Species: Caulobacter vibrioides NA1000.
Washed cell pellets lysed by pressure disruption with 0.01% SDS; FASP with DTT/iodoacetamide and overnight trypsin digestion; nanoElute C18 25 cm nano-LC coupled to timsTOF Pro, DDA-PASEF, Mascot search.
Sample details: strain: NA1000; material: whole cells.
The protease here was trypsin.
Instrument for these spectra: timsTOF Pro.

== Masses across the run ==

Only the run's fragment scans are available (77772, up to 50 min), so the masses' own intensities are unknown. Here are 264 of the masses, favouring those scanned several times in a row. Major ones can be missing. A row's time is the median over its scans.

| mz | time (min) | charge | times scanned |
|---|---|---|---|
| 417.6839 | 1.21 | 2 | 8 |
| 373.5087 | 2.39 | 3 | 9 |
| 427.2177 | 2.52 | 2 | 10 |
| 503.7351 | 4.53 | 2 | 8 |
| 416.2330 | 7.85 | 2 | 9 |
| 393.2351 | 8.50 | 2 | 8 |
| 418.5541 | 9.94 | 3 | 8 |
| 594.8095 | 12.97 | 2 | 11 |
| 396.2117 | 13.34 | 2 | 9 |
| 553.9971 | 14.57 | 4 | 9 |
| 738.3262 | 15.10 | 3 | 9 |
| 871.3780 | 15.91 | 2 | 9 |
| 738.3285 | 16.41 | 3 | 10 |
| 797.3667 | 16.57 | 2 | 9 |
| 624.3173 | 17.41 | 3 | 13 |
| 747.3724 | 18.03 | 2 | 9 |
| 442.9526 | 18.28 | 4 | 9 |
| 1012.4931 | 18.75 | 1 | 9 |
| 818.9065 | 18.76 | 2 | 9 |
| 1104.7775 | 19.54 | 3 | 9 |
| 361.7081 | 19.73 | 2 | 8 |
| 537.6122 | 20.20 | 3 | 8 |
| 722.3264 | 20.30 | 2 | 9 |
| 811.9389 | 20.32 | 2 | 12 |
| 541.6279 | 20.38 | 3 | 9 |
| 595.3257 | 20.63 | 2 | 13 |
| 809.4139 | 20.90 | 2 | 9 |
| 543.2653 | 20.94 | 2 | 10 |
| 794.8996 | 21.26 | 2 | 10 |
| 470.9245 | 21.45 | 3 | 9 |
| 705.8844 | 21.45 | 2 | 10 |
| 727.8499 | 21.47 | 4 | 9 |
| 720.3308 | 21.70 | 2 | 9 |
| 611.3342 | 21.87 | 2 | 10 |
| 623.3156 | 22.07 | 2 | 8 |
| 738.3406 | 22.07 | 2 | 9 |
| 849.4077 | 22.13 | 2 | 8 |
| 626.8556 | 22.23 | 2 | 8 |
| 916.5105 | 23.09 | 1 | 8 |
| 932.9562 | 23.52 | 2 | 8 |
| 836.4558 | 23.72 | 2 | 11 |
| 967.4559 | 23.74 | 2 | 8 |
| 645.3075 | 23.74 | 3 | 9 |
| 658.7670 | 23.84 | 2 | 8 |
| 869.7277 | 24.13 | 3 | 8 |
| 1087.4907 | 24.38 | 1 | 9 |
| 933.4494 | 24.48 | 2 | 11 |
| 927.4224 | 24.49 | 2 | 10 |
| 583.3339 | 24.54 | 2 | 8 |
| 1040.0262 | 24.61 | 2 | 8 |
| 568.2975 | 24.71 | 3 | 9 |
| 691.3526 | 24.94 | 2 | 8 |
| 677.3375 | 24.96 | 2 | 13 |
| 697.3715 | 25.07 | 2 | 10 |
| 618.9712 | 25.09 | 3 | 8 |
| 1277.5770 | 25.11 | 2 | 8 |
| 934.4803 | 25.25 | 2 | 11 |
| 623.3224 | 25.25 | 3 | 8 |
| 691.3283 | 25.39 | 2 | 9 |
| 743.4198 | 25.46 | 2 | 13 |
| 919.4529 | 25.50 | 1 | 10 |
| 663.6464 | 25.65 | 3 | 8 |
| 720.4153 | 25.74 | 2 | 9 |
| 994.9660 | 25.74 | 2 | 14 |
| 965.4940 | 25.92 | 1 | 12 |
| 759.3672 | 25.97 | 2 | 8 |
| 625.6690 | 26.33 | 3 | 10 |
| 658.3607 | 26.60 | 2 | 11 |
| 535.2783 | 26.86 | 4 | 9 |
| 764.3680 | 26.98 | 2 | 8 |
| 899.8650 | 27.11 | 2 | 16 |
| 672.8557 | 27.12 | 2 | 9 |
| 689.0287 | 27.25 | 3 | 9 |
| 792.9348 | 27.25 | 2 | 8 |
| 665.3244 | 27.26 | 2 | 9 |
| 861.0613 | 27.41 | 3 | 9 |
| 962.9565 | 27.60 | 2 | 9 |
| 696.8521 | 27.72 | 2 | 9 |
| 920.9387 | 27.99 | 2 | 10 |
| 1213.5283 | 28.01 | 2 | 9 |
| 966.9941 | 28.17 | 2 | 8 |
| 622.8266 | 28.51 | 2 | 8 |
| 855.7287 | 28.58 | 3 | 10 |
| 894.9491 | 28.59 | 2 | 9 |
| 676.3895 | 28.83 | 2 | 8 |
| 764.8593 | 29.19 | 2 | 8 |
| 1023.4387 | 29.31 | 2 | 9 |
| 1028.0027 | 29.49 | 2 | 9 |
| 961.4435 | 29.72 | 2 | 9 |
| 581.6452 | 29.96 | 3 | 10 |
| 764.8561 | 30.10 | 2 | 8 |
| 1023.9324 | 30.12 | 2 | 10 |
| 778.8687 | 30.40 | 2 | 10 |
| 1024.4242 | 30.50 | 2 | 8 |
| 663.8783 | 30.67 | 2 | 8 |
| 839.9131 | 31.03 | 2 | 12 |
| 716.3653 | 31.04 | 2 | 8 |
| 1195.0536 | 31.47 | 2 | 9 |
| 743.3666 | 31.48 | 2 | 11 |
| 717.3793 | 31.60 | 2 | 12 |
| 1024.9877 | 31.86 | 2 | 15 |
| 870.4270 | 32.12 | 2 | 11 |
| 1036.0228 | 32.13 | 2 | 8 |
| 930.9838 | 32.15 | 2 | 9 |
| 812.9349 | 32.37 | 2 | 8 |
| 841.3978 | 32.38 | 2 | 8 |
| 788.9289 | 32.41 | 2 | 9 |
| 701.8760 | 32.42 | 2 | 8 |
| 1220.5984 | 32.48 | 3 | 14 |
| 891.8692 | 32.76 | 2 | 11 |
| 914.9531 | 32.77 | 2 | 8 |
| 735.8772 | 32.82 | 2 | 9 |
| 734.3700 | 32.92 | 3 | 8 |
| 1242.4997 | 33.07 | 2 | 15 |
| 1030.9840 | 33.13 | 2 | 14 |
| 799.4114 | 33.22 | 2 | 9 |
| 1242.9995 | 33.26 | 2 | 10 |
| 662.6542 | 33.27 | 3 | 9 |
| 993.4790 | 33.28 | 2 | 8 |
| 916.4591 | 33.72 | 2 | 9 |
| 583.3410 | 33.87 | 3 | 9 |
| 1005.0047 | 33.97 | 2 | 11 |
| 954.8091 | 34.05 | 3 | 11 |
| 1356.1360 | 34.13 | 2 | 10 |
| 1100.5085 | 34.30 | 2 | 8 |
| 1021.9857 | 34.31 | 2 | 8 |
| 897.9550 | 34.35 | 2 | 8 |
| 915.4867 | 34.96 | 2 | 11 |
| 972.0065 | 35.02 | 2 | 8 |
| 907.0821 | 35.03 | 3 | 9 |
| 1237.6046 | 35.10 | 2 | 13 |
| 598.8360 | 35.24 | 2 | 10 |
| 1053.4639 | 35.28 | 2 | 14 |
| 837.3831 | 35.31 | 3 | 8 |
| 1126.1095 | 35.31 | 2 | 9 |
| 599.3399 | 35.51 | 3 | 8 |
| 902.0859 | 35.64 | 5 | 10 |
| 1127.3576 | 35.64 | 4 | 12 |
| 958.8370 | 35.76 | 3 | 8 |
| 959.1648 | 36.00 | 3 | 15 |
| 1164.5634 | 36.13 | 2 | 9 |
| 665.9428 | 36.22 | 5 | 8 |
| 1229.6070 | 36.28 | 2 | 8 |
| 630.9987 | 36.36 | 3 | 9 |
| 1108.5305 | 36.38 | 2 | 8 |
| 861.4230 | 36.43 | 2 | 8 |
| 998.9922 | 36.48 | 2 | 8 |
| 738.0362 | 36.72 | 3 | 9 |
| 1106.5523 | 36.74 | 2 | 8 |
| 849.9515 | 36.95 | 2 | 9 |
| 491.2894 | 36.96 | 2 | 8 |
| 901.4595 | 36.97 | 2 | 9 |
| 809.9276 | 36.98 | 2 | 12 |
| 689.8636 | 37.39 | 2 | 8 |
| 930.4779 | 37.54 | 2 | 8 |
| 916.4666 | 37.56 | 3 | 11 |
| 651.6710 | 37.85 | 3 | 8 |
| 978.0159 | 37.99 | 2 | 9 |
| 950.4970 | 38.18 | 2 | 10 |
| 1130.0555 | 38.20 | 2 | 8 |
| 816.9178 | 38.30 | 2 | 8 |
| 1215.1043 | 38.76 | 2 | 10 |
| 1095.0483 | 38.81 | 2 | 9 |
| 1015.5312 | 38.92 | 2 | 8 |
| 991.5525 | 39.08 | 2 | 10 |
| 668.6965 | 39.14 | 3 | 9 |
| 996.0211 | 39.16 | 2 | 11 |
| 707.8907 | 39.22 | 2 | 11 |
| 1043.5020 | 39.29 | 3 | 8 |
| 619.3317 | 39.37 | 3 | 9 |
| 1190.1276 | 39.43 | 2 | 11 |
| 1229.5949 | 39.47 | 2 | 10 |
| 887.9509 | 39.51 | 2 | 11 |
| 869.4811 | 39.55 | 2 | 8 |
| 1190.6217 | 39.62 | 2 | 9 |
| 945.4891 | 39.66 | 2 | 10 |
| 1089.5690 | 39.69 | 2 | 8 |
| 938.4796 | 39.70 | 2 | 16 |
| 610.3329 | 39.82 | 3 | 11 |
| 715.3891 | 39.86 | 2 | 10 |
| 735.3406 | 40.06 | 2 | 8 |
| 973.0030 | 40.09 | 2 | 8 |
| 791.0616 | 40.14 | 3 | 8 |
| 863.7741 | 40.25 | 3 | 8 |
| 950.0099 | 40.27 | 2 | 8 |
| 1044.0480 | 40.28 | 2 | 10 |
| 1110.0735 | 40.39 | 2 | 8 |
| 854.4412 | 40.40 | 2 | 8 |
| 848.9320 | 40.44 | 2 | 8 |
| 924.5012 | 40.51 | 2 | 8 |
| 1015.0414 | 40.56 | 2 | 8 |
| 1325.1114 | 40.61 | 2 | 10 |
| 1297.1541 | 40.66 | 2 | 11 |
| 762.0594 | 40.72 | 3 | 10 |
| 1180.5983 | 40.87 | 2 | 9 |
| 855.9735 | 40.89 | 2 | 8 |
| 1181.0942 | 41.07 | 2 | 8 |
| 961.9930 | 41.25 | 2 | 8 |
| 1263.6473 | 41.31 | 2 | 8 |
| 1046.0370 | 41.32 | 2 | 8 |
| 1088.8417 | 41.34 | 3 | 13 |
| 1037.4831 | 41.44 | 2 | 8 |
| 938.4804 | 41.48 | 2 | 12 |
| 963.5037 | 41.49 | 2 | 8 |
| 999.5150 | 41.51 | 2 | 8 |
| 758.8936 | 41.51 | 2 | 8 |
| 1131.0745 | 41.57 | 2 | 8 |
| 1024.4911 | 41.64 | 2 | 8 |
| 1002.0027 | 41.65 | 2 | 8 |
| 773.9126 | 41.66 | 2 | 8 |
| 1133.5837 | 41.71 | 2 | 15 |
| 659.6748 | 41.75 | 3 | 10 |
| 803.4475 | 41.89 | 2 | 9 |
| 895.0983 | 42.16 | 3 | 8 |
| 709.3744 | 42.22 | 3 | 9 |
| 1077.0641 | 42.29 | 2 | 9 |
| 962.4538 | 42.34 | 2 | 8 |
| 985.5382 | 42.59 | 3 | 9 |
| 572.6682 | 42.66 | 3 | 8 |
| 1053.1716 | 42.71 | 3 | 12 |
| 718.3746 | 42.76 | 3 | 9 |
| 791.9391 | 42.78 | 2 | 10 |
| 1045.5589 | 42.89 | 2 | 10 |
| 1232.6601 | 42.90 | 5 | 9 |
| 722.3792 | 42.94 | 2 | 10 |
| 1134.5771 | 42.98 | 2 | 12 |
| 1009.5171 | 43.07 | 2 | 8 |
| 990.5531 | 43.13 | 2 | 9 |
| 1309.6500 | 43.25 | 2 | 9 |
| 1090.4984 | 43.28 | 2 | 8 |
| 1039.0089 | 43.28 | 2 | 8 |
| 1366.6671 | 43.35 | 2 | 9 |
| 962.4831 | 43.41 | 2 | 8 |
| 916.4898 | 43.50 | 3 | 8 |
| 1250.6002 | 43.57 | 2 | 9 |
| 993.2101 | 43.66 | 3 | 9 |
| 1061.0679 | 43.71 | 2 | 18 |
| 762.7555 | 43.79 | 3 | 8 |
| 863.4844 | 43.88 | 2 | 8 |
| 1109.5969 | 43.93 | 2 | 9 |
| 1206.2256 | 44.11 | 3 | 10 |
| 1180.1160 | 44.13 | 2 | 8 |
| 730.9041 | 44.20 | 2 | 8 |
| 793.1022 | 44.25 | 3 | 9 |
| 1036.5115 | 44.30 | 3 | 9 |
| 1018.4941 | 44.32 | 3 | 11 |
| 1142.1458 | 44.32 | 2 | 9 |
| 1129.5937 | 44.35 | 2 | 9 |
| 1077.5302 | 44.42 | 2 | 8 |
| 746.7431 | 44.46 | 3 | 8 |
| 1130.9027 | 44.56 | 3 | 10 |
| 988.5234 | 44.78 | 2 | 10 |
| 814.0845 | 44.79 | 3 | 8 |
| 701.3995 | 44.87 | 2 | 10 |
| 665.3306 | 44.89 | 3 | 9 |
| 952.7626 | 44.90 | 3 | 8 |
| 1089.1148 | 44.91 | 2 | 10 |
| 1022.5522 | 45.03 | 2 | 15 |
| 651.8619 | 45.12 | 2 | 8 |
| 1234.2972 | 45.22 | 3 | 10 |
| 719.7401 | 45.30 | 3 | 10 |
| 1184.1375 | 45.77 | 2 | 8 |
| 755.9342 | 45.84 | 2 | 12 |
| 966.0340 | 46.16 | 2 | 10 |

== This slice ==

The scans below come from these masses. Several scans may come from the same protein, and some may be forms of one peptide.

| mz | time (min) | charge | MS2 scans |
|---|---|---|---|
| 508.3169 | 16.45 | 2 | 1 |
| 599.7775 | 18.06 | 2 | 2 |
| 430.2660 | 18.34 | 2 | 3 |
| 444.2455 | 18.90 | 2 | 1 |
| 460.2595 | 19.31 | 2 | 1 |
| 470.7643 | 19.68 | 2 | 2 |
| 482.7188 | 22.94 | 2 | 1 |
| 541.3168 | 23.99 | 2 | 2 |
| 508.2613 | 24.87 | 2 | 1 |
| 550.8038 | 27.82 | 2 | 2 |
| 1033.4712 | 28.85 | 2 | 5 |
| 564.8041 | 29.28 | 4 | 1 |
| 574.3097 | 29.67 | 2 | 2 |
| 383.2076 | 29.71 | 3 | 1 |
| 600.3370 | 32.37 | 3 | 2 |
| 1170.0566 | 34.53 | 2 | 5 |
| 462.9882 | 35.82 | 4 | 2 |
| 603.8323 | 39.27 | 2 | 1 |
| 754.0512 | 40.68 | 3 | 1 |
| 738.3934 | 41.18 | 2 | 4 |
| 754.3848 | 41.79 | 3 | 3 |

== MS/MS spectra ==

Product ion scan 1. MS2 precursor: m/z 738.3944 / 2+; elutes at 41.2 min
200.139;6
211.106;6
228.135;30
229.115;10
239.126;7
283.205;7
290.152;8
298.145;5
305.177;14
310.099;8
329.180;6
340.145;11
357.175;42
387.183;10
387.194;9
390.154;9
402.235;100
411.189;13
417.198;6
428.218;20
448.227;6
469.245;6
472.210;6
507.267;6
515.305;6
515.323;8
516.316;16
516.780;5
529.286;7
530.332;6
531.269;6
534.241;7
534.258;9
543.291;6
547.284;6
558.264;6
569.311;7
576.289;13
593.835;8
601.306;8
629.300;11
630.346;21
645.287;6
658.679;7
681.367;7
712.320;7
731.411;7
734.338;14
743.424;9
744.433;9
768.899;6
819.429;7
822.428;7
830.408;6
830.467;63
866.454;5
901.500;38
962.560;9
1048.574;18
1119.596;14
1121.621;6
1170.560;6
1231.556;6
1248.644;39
Peak labels: y3 +GTK (305.18) | y4 +P (402.24) | y5 +L (515.32) | y6 +D (630.35) | y7 +L (743.42) | y8 +S (830.47) | y9 +A (901.50) | y10 +F (1048.57) | y11 +A (1119.60) | y12 +E (1248.64) | y13^2+ +I (681.37) | b2 +NI (228.14) | b3 +E (357.18) | b4 +A (428.22) | b2-NH3 (211.11) | b3-NH3 (340.15) | b4-NH3 (411.19) | b5-NH3 (558.26) | b6-NH3 (629.30) | a2 (200.14) | a3 (329.18) | int AFA (290.15)
Candidates, best first:
1) NIEAFASLDLPGTK (99%)

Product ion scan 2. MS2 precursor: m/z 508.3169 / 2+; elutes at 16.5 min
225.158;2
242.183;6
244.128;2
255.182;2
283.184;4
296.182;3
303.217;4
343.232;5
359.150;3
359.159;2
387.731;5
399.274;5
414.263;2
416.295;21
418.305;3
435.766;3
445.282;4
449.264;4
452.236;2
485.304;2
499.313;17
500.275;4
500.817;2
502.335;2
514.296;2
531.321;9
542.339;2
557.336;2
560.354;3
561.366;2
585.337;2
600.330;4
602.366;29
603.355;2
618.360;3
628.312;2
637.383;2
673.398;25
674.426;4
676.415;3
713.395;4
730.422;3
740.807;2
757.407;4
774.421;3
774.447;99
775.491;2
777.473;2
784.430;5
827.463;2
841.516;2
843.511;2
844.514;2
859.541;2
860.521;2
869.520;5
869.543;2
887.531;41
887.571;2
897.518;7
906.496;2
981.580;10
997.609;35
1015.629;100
Peak labels: y2 +KR (303.22) | y3 +L (416.30) | y4 +D (531.32) | y5 +A (602.37) | y6 +A (673.40) | y7 +T (774.45) | y7^2+ (387.73) | y8 +L (887.53) | b2 +KL (242.18) | b3 +T (343.23) | b4 +A (414.26) | b5 +A (485.30) | b6 +D (600.33) | b8 +LK (841.52) | y3-NH3 (399.27) | y4-NH3 (514.30) | y5-NH3 (585.34) | y7-NH3 (757.41) | y8-H2O (869.52) | b2-NH3 (225.16) | p-H2O^2+ (499.31) | int TAA (244.13)
Candidates, best first:
1) KLTAADLKR (99%)

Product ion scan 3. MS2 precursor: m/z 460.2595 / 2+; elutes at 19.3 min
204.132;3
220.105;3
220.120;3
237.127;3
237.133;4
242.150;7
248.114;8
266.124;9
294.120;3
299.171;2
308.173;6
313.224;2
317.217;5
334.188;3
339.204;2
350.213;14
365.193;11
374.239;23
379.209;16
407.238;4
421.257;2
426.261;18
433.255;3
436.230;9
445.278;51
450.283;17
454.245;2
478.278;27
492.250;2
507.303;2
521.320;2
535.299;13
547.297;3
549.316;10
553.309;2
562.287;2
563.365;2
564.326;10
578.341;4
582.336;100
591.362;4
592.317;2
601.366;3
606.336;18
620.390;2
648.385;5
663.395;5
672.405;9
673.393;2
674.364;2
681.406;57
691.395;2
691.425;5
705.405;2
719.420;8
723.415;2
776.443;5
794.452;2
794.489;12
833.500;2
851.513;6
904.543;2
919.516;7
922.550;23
Peak labels: no assignments
Candidates, best first: no reliable match

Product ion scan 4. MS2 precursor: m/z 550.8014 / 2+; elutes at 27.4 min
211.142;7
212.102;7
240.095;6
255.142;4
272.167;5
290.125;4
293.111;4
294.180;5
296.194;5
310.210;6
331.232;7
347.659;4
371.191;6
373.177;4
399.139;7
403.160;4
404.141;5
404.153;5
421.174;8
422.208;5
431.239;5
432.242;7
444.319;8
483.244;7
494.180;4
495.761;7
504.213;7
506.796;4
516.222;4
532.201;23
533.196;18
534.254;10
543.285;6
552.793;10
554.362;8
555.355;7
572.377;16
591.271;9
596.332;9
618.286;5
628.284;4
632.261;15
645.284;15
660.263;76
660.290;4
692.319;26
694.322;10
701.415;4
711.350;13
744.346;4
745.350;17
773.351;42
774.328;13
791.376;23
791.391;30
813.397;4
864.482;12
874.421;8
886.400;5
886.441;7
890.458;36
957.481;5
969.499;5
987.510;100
Peak labels: y2 +FK (294.18) | y3 +H (431.24) | y4 +C[Carbamidomethyl] (591.27) | y5 +T (692.32) | y6 +V (791.39) | y7 +V (890.46) | y8 +P (987.51) | b2 +LP (211.14) | b3 +V (310.21) | y8-H2O (969.50)
Candidates, best first:
1) LPVVTC[Carbamidomethyl]HFK (99%)

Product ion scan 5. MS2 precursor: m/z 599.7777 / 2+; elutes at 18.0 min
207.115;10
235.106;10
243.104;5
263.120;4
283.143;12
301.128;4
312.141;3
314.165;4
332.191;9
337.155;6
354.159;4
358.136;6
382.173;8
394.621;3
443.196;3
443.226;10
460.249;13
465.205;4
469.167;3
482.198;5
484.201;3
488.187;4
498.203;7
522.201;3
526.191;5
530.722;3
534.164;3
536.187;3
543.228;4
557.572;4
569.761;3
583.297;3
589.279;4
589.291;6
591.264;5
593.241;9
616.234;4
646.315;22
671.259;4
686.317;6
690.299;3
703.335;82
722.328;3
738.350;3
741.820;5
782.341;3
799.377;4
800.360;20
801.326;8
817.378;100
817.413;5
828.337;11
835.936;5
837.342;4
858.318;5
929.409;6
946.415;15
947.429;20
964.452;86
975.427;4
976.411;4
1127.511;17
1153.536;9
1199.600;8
Peak labels: y3 +GQK (332.19) | y4 +Q (460.25) | y5 +E (589.29) | y6 +G (646.32) | y7 +G (703.34) | y8 +N (817.38) | y9 +F (964.45) | y10 +Y (1127.51) | b2 +AY (235.11) | b3 +F (382.17) | y4-NH3 (443.23) | y7-NH3 (686.32) | y8-H2O (799.38) | y8-NH3 (800.36) | y9-NH3 (947.43) | b6-NH3 (593.24) | a2 (207.12) | p-NH3^2+ (591.26) | int NGGE (358.14) | int YFNG (482.20)
Candidates, best first:
1) AYFNGGEQGQK (99%)

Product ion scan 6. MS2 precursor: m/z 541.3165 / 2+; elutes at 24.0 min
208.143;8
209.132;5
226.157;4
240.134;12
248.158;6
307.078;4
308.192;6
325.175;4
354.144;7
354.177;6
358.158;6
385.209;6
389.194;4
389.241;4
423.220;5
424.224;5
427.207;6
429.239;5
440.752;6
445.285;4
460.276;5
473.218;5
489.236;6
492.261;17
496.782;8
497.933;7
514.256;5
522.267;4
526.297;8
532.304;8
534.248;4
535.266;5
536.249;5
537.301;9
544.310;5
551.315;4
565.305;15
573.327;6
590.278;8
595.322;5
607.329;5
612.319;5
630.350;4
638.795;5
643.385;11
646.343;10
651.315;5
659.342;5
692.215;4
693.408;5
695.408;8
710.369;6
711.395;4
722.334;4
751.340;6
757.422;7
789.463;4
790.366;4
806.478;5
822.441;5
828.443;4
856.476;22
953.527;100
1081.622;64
Peak labels: y3 +LEK (389.24) | y4 +A (460.28) | y6 +DA (646.34) | y8 +PL (856.48) | y9 +P (953.53) | b2 +KP (226.16) | b5 +PLD (551.32) | b8 +AAL (806.48) | b2-H2O (208.14) | b2-NH3 (209.13) | b8-NH3 (789.46) | p-H2O^2+ (532.30) | p (1081.62) | int AALE (385.21)
Candidates, best first:
1) KPPLDAALEK (99%)

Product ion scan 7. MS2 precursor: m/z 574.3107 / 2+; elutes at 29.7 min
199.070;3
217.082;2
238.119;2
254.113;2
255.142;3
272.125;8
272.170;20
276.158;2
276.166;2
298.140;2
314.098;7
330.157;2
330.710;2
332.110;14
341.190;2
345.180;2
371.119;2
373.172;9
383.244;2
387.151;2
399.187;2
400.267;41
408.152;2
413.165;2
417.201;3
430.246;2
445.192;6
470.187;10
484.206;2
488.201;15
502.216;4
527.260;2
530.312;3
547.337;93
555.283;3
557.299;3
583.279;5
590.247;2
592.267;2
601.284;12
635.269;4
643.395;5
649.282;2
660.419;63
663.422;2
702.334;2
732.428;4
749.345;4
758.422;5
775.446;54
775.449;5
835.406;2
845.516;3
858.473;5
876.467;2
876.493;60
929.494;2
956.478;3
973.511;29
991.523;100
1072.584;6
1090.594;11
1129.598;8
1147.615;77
Peak labels: y2 +PR (272.17) | y3 +K (400.27) | y4 +F (547.34) | y5 +I (660.42) | y5^2+ (330.71) | y6 +D (775.45) | y7 +T (876.49) | y8 +D (991.52) | y9 +V (1090.59) | b3 +GVD (272.13) | b4 +T (373.17) | b5 +D (488.20) | b6 +I (601.28) | b9 +FKP (973.51) | y2-NH3 (255.14) | y3-NH3 (383.24) | y4-NH3 (530.31) | y5-NH3 (643.40) | y6-NH3 (758.42) | y7-H2O (858.47) | y9-H2O (1072.58) | b3-H2O (254.11) | b5-H2O (470.19) | b6-H2O (583.28) | b9-NH3 (956.48) | a4 (345.18) | p (1147.62) | int DT-H2O (199.07) | int DT (217.08) | int DTD-H2O (314.10) | int DTD (332.11) | int DTDI (445.19)
Candidates, best first:
1) GVDTDIFKPR (99%)

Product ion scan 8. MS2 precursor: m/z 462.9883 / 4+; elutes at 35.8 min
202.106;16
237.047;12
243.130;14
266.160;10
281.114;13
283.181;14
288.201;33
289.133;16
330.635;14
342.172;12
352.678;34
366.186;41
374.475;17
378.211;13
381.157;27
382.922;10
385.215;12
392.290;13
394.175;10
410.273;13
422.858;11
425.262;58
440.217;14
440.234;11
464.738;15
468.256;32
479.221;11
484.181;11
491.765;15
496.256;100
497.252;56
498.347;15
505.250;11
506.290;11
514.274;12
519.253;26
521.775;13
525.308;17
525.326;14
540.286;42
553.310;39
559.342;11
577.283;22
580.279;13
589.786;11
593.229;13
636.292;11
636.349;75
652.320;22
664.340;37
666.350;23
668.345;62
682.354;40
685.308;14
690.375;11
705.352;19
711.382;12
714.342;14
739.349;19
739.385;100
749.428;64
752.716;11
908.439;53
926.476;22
Peak labels: y2 +LR (288.20) | y3 +H (425.26) | y4 +D (540.29) | y5 +Q (668.35) | y6 +A (739.39) | b2 +EL (243.13) | b6 (682.35) | y7-NH3 (908.44) | y8-NH3^2+ (519.25) | b4-H2O (496.26) | b6-H2O (664.34) | int LDR (385.22)
Candidates, best first:
1) ELDRPALEWAQDHLR (99%)

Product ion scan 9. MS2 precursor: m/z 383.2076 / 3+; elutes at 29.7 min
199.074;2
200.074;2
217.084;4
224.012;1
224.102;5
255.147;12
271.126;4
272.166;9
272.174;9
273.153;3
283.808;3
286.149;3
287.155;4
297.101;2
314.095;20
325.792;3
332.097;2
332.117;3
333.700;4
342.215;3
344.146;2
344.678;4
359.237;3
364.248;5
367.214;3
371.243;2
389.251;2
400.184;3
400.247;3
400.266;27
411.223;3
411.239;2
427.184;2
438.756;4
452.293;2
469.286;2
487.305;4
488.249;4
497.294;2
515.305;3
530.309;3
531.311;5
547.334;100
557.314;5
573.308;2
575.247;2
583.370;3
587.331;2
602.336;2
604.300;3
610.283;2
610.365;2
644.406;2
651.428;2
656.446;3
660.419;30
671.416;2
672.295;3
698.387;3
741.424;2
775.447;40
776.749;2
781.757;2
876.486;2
Same neutral mass as scan 7, in a different charge state and at about the same time. Recurring here: scan 7's y2, y3, y4, y5, y6 and y7.
Peak labels: y2 +PR (272.17) | y3 +K (400.27) | y4 +F (547.33) | y5 +I (660.42) | y6 +D (775.45) | y7 +T (876.49) | y7^2+ (438.76) | y2-NH3 (255.15) | y4-NH3 (530.31) | int DT (217.08)
Candidates, best first:
1) GVDTDIFKPR (99%)

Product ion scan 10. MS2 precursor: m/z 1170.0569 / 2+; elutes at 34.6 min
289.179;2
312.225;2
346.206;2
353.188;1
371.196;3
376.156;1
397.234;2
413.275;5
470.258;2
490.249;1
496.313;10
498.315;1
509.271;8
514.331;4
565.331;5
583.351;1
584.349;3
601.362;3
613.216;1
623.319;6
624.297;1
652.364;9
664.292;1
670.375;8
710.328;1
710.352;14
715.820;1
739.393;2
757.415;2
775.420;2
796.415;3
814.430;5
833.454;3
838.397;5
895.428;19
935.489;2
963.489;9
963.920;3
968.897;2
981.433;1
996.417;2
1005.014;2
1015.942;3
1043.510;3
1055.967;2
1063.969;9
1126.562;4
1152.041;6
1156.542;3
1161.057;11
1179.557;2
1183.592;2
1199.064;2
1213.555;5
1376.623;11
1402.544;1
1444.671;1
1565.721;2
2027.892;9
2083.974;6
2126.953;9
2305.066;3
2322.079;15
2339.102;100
Peak labels: y4 (346.21) | y5 +Y (509.27) | y6 +N (623.32) | y7 +S (710.35) | y8 +Q (838.40) | y9 +G (895.43) | y11 +NF (1156.54) | y12 +G (1213.56) | y13 +Y (1376.62) | y19^2+ (963.92) | y20 +T (2027.89) | y21 +V (2126.95) | y21^2+ (1063.97) | b3 +IVV (312.23) | b4 +T (413.28) | b5 +T (514.33) | b6 +S (601.36) | b8 +SS (775.42) | b10 +GM (963.49) | b11 +Y (1126.56) | b14 +GNF (1444.67) | b5-H2O (496.31) | b6-H2O (583.35) | b7-H2O (670.38) | b8-H2O (757.42) | b9-H2O (814.43) | a10 (935.49) | p-H2O^2+ (1161.06) | p (2339.10)
Candidates, best first:
1) IVVTTSSSGMYGNFGQSNYGAAK (99%)

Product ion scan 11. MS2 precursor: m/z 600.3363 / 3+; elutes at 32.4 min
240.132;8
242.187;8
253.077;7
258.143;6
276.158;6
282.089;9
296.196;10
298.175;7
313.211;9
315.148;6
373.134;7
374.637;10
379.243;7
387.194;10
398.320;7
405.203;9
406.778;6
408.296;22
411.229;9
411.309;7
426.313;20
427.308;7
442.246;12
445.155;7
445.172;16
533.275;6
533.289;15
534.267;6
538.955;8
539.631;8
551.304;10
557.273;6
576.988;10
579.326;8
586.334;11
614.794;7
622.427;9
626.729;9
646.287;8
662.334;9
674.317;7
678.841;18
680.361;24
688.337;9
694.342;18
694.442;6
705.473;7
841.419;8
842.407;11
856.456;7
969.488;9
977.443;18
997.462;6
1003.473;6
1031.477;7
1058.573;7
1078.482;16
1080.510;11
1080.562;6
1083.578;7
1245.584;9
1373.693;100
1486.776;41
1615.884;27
Peak labels: y2 +EK (276.16) | y3 +E (405.20) | y4 +K (533.29) | y5 +F (680.36) | y7 +C[Carbamidomethyl]H (977.44) | y8 +T (1078.48) | y11 +PVV (1373.69) | y12 +L (1486.78) | b4 (426.31) | b6 +PV (622.43) | y2-H2O (258.14) | y3-H2O (387.19) | y11-NH3^2+ (678.84) | b3-NH3 (296.20) | b4-H2O (408.30) | int LK (242.19) | int PVVTC[Carbamidomethyl] (557.27)
Candidates, best first:
1) ALKLPVVTC[Carbamidomethyl]HFKEEK (99%)

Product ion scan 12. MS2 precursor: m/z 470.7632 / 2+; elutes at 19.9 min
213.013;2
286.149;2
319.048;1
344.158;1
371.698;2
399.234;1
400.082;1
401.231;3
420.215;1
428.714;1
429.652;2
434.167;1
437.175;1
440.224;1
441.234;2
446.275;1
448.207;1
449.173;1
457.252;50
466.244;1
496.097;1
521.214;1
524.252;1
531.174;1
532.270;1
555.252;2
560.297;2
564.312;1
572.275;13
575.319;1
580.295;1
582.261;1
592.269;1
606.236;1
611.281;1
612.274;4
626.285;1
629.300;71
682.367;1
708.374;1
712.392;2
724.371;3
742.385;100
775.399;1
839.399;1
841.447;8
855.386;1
Peak labels: y4 (457.25) | y5 +D (572.28) | y6 +G (629.30) | y7 +I (742.39) | y7^2+ (371.70) | y8 +V (841.45) | y2-NH3 (286.15) | y4-NH3 (440.22) | y5-NH3 (555.25) | y6-H2O (611.28) | y6-NH3 (612.27) | y7-H2O (724.37)
Candidates, best first:
1) VVIGDGPQR (99%)

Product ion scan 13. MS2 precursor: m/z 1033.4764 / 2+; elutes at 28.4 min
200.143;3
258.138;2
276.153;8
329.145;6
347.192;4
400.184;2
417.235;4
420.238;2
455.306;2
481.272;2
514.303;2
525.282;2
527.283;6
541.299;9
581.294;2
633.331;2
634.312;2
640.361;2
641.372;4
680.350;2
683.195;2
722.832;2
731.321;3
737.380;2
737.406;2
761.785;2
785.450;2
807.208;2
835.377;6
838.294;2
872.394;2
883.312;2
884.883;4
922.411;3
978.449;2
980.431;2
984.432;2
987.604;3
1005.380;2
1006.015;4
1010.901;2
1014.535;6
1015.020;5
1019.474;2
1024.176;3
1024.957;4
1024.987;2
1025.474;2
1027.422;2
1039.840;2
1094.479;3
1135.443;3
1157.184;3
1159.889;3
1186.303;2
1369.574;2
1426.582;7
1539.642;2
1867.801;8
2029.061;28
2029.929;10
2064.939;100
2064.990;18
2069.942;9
Peak labels: y2 +Q[Deamidated]K (276.15) | y3 +A (347.19) | y6 +SEA (634.31) | y9 +GGS (835.38) | y10 +S (922.41) | y12 +DG (1094.48) | y15 +GSM (1369.57) | y16 +G (1426.58) | y17 +L (1539.64) | y19^2+ +ND (884.88) | y20 +V (1867.80) | b5 (527.28) | b6 +L (640.36) | b7-NH3 (680.35) | b8-NH3 (737.38) | p-NH3^2+ (1024.96)
Candidates, best first:
1) VVVNDLGGSMDGSGGSSEAAQ[Deamidated]K (95%)

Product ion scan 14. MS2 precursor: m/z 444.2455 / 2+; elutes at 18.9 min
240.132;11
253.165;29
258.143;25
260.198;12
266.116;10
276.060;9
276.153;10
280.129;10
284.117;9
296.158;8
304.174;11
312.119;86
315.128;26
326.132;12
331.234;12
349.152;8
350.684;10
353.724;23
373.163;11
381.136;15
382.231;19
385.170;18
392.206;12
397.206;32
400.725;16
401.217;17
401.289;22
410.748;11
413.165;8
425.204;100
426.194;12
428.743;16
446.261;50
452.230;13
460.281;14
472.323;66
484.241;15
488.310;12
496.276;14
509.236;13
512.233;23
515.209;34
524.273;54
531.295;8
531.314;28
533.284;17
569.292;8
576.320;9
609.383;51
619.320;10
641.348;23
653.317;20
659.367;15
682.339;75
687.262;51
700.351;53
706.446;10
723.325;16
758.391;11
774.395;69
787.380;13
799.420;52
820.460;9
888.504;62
Peak labels: y2 +LK (260.20) | y3 +A (331.23) | y4 +E (460.28) | y5 +A (531.31) | y6 +Q (659.37) | y7 +D (774.40)
Candidates, best first:
1) IDQAEALK (90%)

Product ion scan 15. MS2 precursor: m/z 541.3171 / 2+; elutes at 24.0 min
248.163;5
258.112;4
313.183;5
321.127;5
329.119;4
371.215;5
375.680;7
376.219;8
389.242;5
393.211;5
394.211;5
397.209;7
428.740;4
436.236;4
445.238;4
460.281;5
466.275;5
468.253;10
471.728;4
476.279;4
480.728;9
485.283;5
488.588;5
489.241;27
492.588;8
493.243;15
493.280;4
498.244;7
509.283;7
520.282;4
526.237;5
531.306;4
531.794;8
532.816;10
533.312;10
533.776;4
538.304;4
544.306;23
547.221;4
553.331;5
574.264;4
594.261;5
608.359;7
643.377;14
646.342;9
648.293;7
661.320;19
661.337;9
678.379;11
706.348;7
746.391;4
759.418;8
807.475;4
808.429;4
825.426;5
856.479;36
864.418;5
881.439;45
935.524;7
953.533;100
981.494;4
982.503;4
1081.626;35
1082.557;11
Same precursor as scan 6 and at about the same time. Recurring here: scan 6's y3, y4, y6, y8 and y9.
Peak labels: y3 +LEK (389.24) | y4 +A (460.28) | y5 +A (531.31) | y6 +D (646.34) | y7 +L (759.42) | y8 +P (856.48) | y8^2+ (428.74) | y9 +P (953.53) | b9 (935.52) | y7-H2O^2+ (371.22) | b5-H2O (533.31) | p (1081.63) | int PLDA (397.21)
Candidates, best first:
1) KPPLDAALEK (99%)

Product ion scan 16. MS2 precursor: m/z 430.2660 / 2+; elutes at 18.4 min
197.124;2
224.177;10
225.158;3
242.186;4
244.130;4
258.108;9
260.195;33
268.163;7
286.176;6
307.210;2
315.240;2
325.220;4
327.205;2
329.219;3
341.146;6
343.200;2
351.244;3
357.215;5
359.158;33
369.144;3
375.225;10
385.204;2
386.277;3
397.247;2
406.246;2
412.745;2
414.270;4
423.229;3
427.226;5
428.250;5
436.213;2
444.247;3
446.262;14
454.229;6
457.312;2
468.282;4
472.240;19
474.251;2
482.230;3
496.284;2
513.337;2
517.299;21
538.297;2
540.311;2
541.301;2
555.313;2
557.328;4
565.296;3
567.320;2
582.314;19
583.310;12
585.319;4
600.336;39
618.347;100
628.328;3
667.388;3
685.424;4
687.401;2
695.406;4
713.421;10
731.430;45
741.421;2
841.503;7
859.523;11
Compared with scan 2, the neutral mass is about 156.10 Da lighter. Shared peaks include that scan's b2, b4 and b6. Shifted by that mass: scan 2's y3 to 260.20 (y2 here), y4 to 375.23 (y3 here), y5 to 446.26 (y4 here), y6 to 517.30 (y5 here), y7 to 618.35 (y6 here).
Peak labels: y2 +LK (260.20) | y3 +D (375.23) | y4 +A (446.26) | y5 +A (517.30) | y6 +T (618.35) | y7 +L (731.43) | b2 +KL (242.19) | b4 +TA (414.27) | b6 +AD (600.34) | b7 +L (713.42) | b7^2+ (357.22) | y4-H2O (428.25) | b2-H2O (224.18) | b2-NH3 (225.16) | b3-H2O (325.22) | b4-NH3 (397.25) | b5-NH3 (468.28) | b6-NH3 (583.31) | b7-H2O (695.41) | a3 (315.24) | a4 (386.28) | a7 (685.42) | p (859.52) | int TAA (244.13) | int AAD (258.11) | int LTA (286.18) | int TAAD (359.16)
Candidates, best first:
1) KLTAADLK (99%)

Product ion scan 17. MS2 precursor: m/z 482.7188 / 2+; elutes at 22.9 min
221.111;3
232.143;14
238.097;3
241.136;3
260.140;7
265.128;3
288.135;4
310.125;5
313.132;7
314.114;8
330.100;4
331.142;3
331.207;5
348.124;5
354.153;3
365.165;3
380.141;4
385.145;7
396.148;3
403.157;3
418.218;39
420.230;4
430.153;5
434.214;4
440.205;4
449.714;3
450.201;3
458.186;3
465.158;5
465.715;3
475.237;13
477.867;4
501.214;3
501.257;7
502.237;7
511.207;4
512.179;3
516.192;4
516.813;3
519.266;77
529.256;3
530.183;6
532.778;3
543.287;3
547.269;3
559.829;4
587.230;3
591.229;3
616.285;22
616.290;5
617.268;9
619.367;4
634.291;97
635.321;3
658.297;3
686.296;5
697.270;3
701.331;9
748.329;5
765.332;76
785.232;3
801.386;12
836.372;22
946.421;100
Peak labels: y2 +GR (232.14) | y3 +W (418.22) | y4 +T (519.27) | y4^2+ (260.14) | y5 +D (634.29) | y6 +M (765.33) | y7 +A (836.37) | b3 +QAM (331.14) | y4-H2O (501.26) | y4-NH3 (502.24) | y5-H2O (616.29) | y5-NH3 (617.27) | b3-H2O (313.13) | b3-NH3 (314.11) | int TW (288.14) | int MDT (348.12) | int DTW (403.16)
Candidates, best first:
1) QAMDTWGR (99%)

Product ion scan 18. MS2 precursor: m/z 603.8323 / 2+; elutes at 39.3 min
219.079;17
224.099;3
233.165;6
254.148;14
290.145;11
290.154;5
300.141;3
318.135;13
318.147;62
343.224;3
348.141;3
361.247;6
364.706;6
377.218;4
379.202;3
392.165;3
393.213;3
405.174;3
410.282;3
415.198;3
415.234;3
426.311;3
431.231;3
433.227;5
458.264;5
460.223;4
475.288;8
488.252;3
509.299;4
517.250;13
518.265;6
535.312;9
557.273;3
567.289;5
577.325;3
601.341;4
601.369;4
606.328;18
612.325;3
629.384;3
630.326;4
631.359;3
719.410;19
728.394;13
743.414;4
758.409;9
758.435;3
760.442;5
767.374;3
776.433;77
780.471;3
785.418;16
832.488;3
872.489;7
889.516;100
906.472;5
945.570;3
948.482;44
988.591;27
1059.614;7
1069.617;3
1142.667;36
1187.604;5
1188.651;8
Peak labels: y3 +TLK (361.25) | y4 +N (475.29) | y5 +M (606.33) | y6 +L (719.41) | y7 +G (776.43) | y8 +L (889.52) | y9 +V (988.59) | y10 +A (1059.61) | b2 +M[Oxidation]A (219.08) | b3 +V (318.15) | b4 +L (431.23) | b5 +G (488.25) | b6 +L (601.34) | y4-NH3 (458.26) | y8-NH3 (872.49) | b3-CH4SO (254.15) | b3-H2O (300.14) | a3 (290.15) | int LGLM (415.23) | int LMNT (460.22)
Candidates, best first:
1) M[Oxidation]AVLGLMNTLK (99%)
Probably mixed in: FIYGPLLDDR, charge 2, m/z 604.82; its peaks: y2 (290.15) | y3 (405.17) | y6 (728.39) | y7 (785.42) | y8 (948.48)

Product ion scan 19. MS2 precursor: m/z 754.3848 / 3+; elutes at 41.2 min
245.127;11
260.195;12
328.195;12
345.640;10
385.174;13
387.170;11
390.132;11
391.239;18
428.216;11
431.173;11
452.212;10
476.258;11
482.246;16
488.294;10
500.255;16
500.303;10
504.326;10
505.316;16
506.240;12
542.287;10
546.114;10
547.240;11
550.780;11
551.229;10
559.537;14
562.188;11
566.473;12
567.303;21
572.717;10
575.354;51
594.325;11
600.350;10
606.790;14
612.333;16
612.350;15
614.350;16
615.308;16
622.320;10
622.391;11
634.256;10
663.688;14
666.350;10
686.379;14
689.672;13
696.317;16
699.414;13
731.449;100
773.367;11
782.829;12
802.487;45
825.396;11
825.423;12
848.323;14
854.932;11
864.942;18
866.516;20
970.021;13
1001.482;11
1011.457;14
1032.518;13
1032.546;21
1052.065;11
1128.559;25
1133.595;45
Peak labels: y2 +IK (260.20) | y3 +M (391.24) | y4 +L (504.33) | y5 +A (575.35) | y7 +GV (731.45) | y8 +A (802.49) | y10 +DD (1032.55) | y11 +T (1133.60) | y11^2+ (567.30) | y17^2+ (825.40) | b5 (428.22) | b7 +AI (612.33) | b13 (1128.56) | y21-H2O^2+ (1001.48) | b7-H2O (594.33)
Candidates, best first:
1) ALGGEAIAN[Deamidated]GSSVTDDAGVALMIK (80%)

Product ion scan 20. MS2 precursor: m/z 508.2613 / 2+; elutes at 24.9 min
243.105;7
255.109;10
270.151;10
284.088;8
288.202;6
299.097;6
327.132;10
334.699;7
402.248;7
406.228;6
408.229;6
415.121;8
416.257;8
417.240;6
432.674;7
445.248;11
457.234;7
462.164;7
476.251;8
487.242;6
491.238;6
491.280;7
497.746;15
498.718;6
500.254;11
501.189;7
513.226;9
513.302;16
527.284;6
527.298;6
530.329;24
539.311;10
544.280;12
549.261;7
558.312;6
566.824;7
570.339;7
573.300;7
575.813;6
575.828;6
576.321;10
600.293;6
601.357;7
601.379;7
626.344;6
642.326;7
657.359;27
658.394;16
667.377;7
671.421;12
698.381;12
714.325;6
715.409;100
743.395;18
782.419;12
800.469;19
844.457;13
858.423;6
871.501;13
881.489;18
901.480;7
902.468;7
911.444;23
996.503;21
Peak labels: y2 +LR (288.20) | y3 +E (417.24) | y4 +L (530.33) | y5 +A (601.36) | y6 +G (658.39) | y7 +G (715.41) | y8 +E (844.46) | y9 +G (901.48) | y4-NH3 (513.30) | y7-NH3 (698.38) | b3-NH3 (284.09)
Candidates, best first:
1) NGEGGALELR (99%)

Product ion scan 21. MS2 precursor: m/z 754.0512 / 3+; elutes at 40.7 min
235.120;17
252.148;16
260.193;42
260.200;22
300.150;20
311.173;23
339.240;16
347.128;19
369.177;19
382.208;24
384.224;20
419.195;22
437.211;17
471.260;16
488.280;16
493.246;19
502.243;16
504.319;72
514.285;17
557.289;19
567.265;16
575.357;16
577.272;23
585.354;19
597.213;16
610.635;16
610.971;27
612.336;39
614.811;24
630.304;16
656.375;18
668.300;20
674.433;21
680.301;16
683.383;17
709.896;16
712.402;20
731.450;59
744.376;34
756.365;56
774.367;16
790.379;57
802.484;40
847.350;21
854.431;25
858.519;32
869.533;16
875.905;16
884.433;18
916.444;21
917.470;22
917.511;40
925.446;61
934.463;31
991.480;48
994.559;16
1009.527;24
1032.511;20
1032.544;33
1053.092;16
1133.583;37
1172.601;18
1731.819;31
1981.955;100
Peak labels: y2 +IK (260.20) | y4 +LM (504.32) | y5 +A (575.36) | y6 +V (674.43) | y7 +G (731.45) | y8 +A (802.48) | y9 +D (917.51) | y10 +D (1032.54) | y11 +T (1133.58) | b7 (612.34) | b8 +A (683.38) | b10 +NG (854.43)
Candidates, best first:
1) ALGGEAIANGSSVTDDAGVALMIK (99%)

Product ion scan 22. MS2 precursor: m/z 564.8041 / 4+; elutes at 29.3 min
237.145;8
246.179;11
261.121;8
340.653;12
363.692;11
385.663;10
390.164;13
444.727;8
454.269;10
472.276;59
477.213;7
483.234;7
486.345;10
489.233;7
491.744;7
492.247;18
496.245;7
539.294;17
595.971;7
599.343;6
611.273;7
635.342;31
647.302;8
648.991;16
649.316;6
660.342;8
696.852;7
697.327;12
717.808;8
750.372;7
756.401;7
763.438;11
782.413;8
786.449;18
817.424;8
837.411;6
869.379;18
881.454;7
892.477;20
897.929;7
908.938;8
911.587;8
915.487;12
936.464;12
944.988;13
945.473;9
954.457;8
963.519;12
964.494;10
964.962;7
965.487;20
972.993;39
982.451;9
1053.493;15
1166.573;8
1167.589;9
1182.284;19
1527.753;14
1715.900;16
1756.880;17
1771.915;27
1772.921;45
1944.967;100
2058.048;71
Against scan 12, this peptide measures about 1315.68 Da heavier. Shifted by that mass: that scan's y4 to 1772.92 (y15 here), y6 to 1944.97 (y17 here), y7 to 2058.05 (y18 here).
Peak labels: y2 +VK (246.18) | y4 +PE (472.28) | y5 +Y (635.34) | y6 +K (763.44) | y7 +E (892.48) | y8 +A (963.52) | y14 (1715.90) | y15 +G (1772.92) | y17 +GD (1944.97) | y17^2+ (972.99) | y17^3+ (648.99) | y18 +I (2058.05) | y4-H2O (454.27) | int YPE (390.16) | int YPEV (489.23) | int AEKY (492.25)
Candidates, best first:
1) VVIGDGPQREELAEKYPEVK (99%)

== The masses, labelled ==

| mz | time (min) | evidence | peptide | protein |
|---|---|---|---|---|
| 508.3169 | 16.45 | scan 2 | KLTAADLKR | CCNA_03496 |
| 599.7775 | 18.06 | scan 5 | AYFNGGEQGQK | Short-chain alcohol dehydrogenase (A0A0H3C9R0) |
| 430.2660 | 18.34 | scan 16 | KLTAADLK | CCNA_03496 |
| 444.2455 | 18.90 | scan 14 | IDQAEALK | CCNA_03496 |
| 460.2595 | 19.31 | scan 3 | no label | - |
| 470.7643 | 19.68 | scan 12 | VVIGDGPQR | GT1-family glycosyltransferase (A0A0H3CEZ7) |
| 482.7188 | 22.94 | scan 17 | QAMDTWGR | Short-chain alcohol dehydrogenase (A0A0H3C9R0) |
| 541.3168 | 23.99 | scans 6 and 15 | KPPLDAALEK | Conserved hypothetical cytosolic protein (A0A0H3C5R2) |
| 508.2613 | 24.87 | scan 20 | NGEGGALELR | Conserved hypothetical cytosolic protein (A0A0H3C5R2) |
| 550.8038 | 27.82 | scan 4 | LPVVTC[Carbamidomethyl]HFK | CCNA_03496 |
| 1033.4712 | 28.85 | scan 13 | VVVNDLGGSMDGSGGSSEAAQ[Deamidated]K | Short-chain alcohol dehydrogenase (A0A0H3C9R0) |
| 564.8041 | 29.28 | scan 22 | VVIGDGPQREELAEKYPEVK | GT1-family glycosyltransferase (A0A0H3CEZ7) |
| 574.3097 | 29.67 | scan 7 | GVDTDIFKPR | GT1-family glycosyltransferase (A0A0H3CEZ7) |
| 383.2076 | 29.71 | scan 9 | GVDTDIFKPR | GT1-family glycosyltransferase (A0A0H3CEZ7) |
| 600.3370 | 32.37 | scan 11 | ALKLPVVTC[Carbamidomethyl]HFKEEK | CCNA_03496 |
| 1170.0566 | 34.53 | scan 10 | IVVTTSSSGMYGNFGQSNYGAAK | Short-chain alcohol dehydrogenase (A0A0H3C9R0) |
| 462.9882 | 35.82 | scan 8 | ELDRPALEWAQDHLR | CCNA_03496 |
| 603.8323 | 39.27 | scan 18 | M[Oxidation]AVLGLMNTLK | Short-chain alcohol dehydrogenase (A0A0H3C9R0) |
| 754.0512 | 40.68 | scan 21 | ALGGEAIANGSSVTDDAGVALMIK | Short-chain alcohol dehydrogenase (A0A0H3C9R0) |
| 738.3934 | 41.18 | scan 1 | NIEAFASLDLPGTK | GT1-family glycosyltransferase (A0A0H3CEZ7) |
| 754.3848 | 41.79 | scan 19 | ALGGEAIAN[Deamidated]GSSVTDDAGVALMIK (uncertain) | Short-chain alcohol dehydrogenase (A0A0H3C9R0), if the peptide is right |

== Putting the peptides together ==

- Scans 1, 7, 9, 12 and 22: 4 peptides of GT1-family glycosyltransferase (CCNA_03455, A0A0H3CEZ7). These scans cover residues 161-170 and 197-230 of its 363 residues.
- Scans 2, 4, 8, 11, 14 and 16: 6 peptides of UPF0246 protein CCNA_03496 (CCNA_03496, B8H5B6). These scans cover residues 40-48, 93-107, 181-195 and 222-229 of its 255 residues.
- Scans 5, 10, 13, 17, 18 and 21: 6 peptides of Short-chain alcohol dehydrogenase (CCNA_02178, A0A0H3C9R0). These scans cover residues 35-56, 63-94, 148-181 and 283-293 of its 301 residues. Scan 19 may belong here too.
- Scans 6, 15 and 20: 2 peptides of Conserved hypothetical cytosolic protein (CCNA_00380, A0A0H3C5R2). These scans cover residues 78-87 and 140-149 of its 179 residues.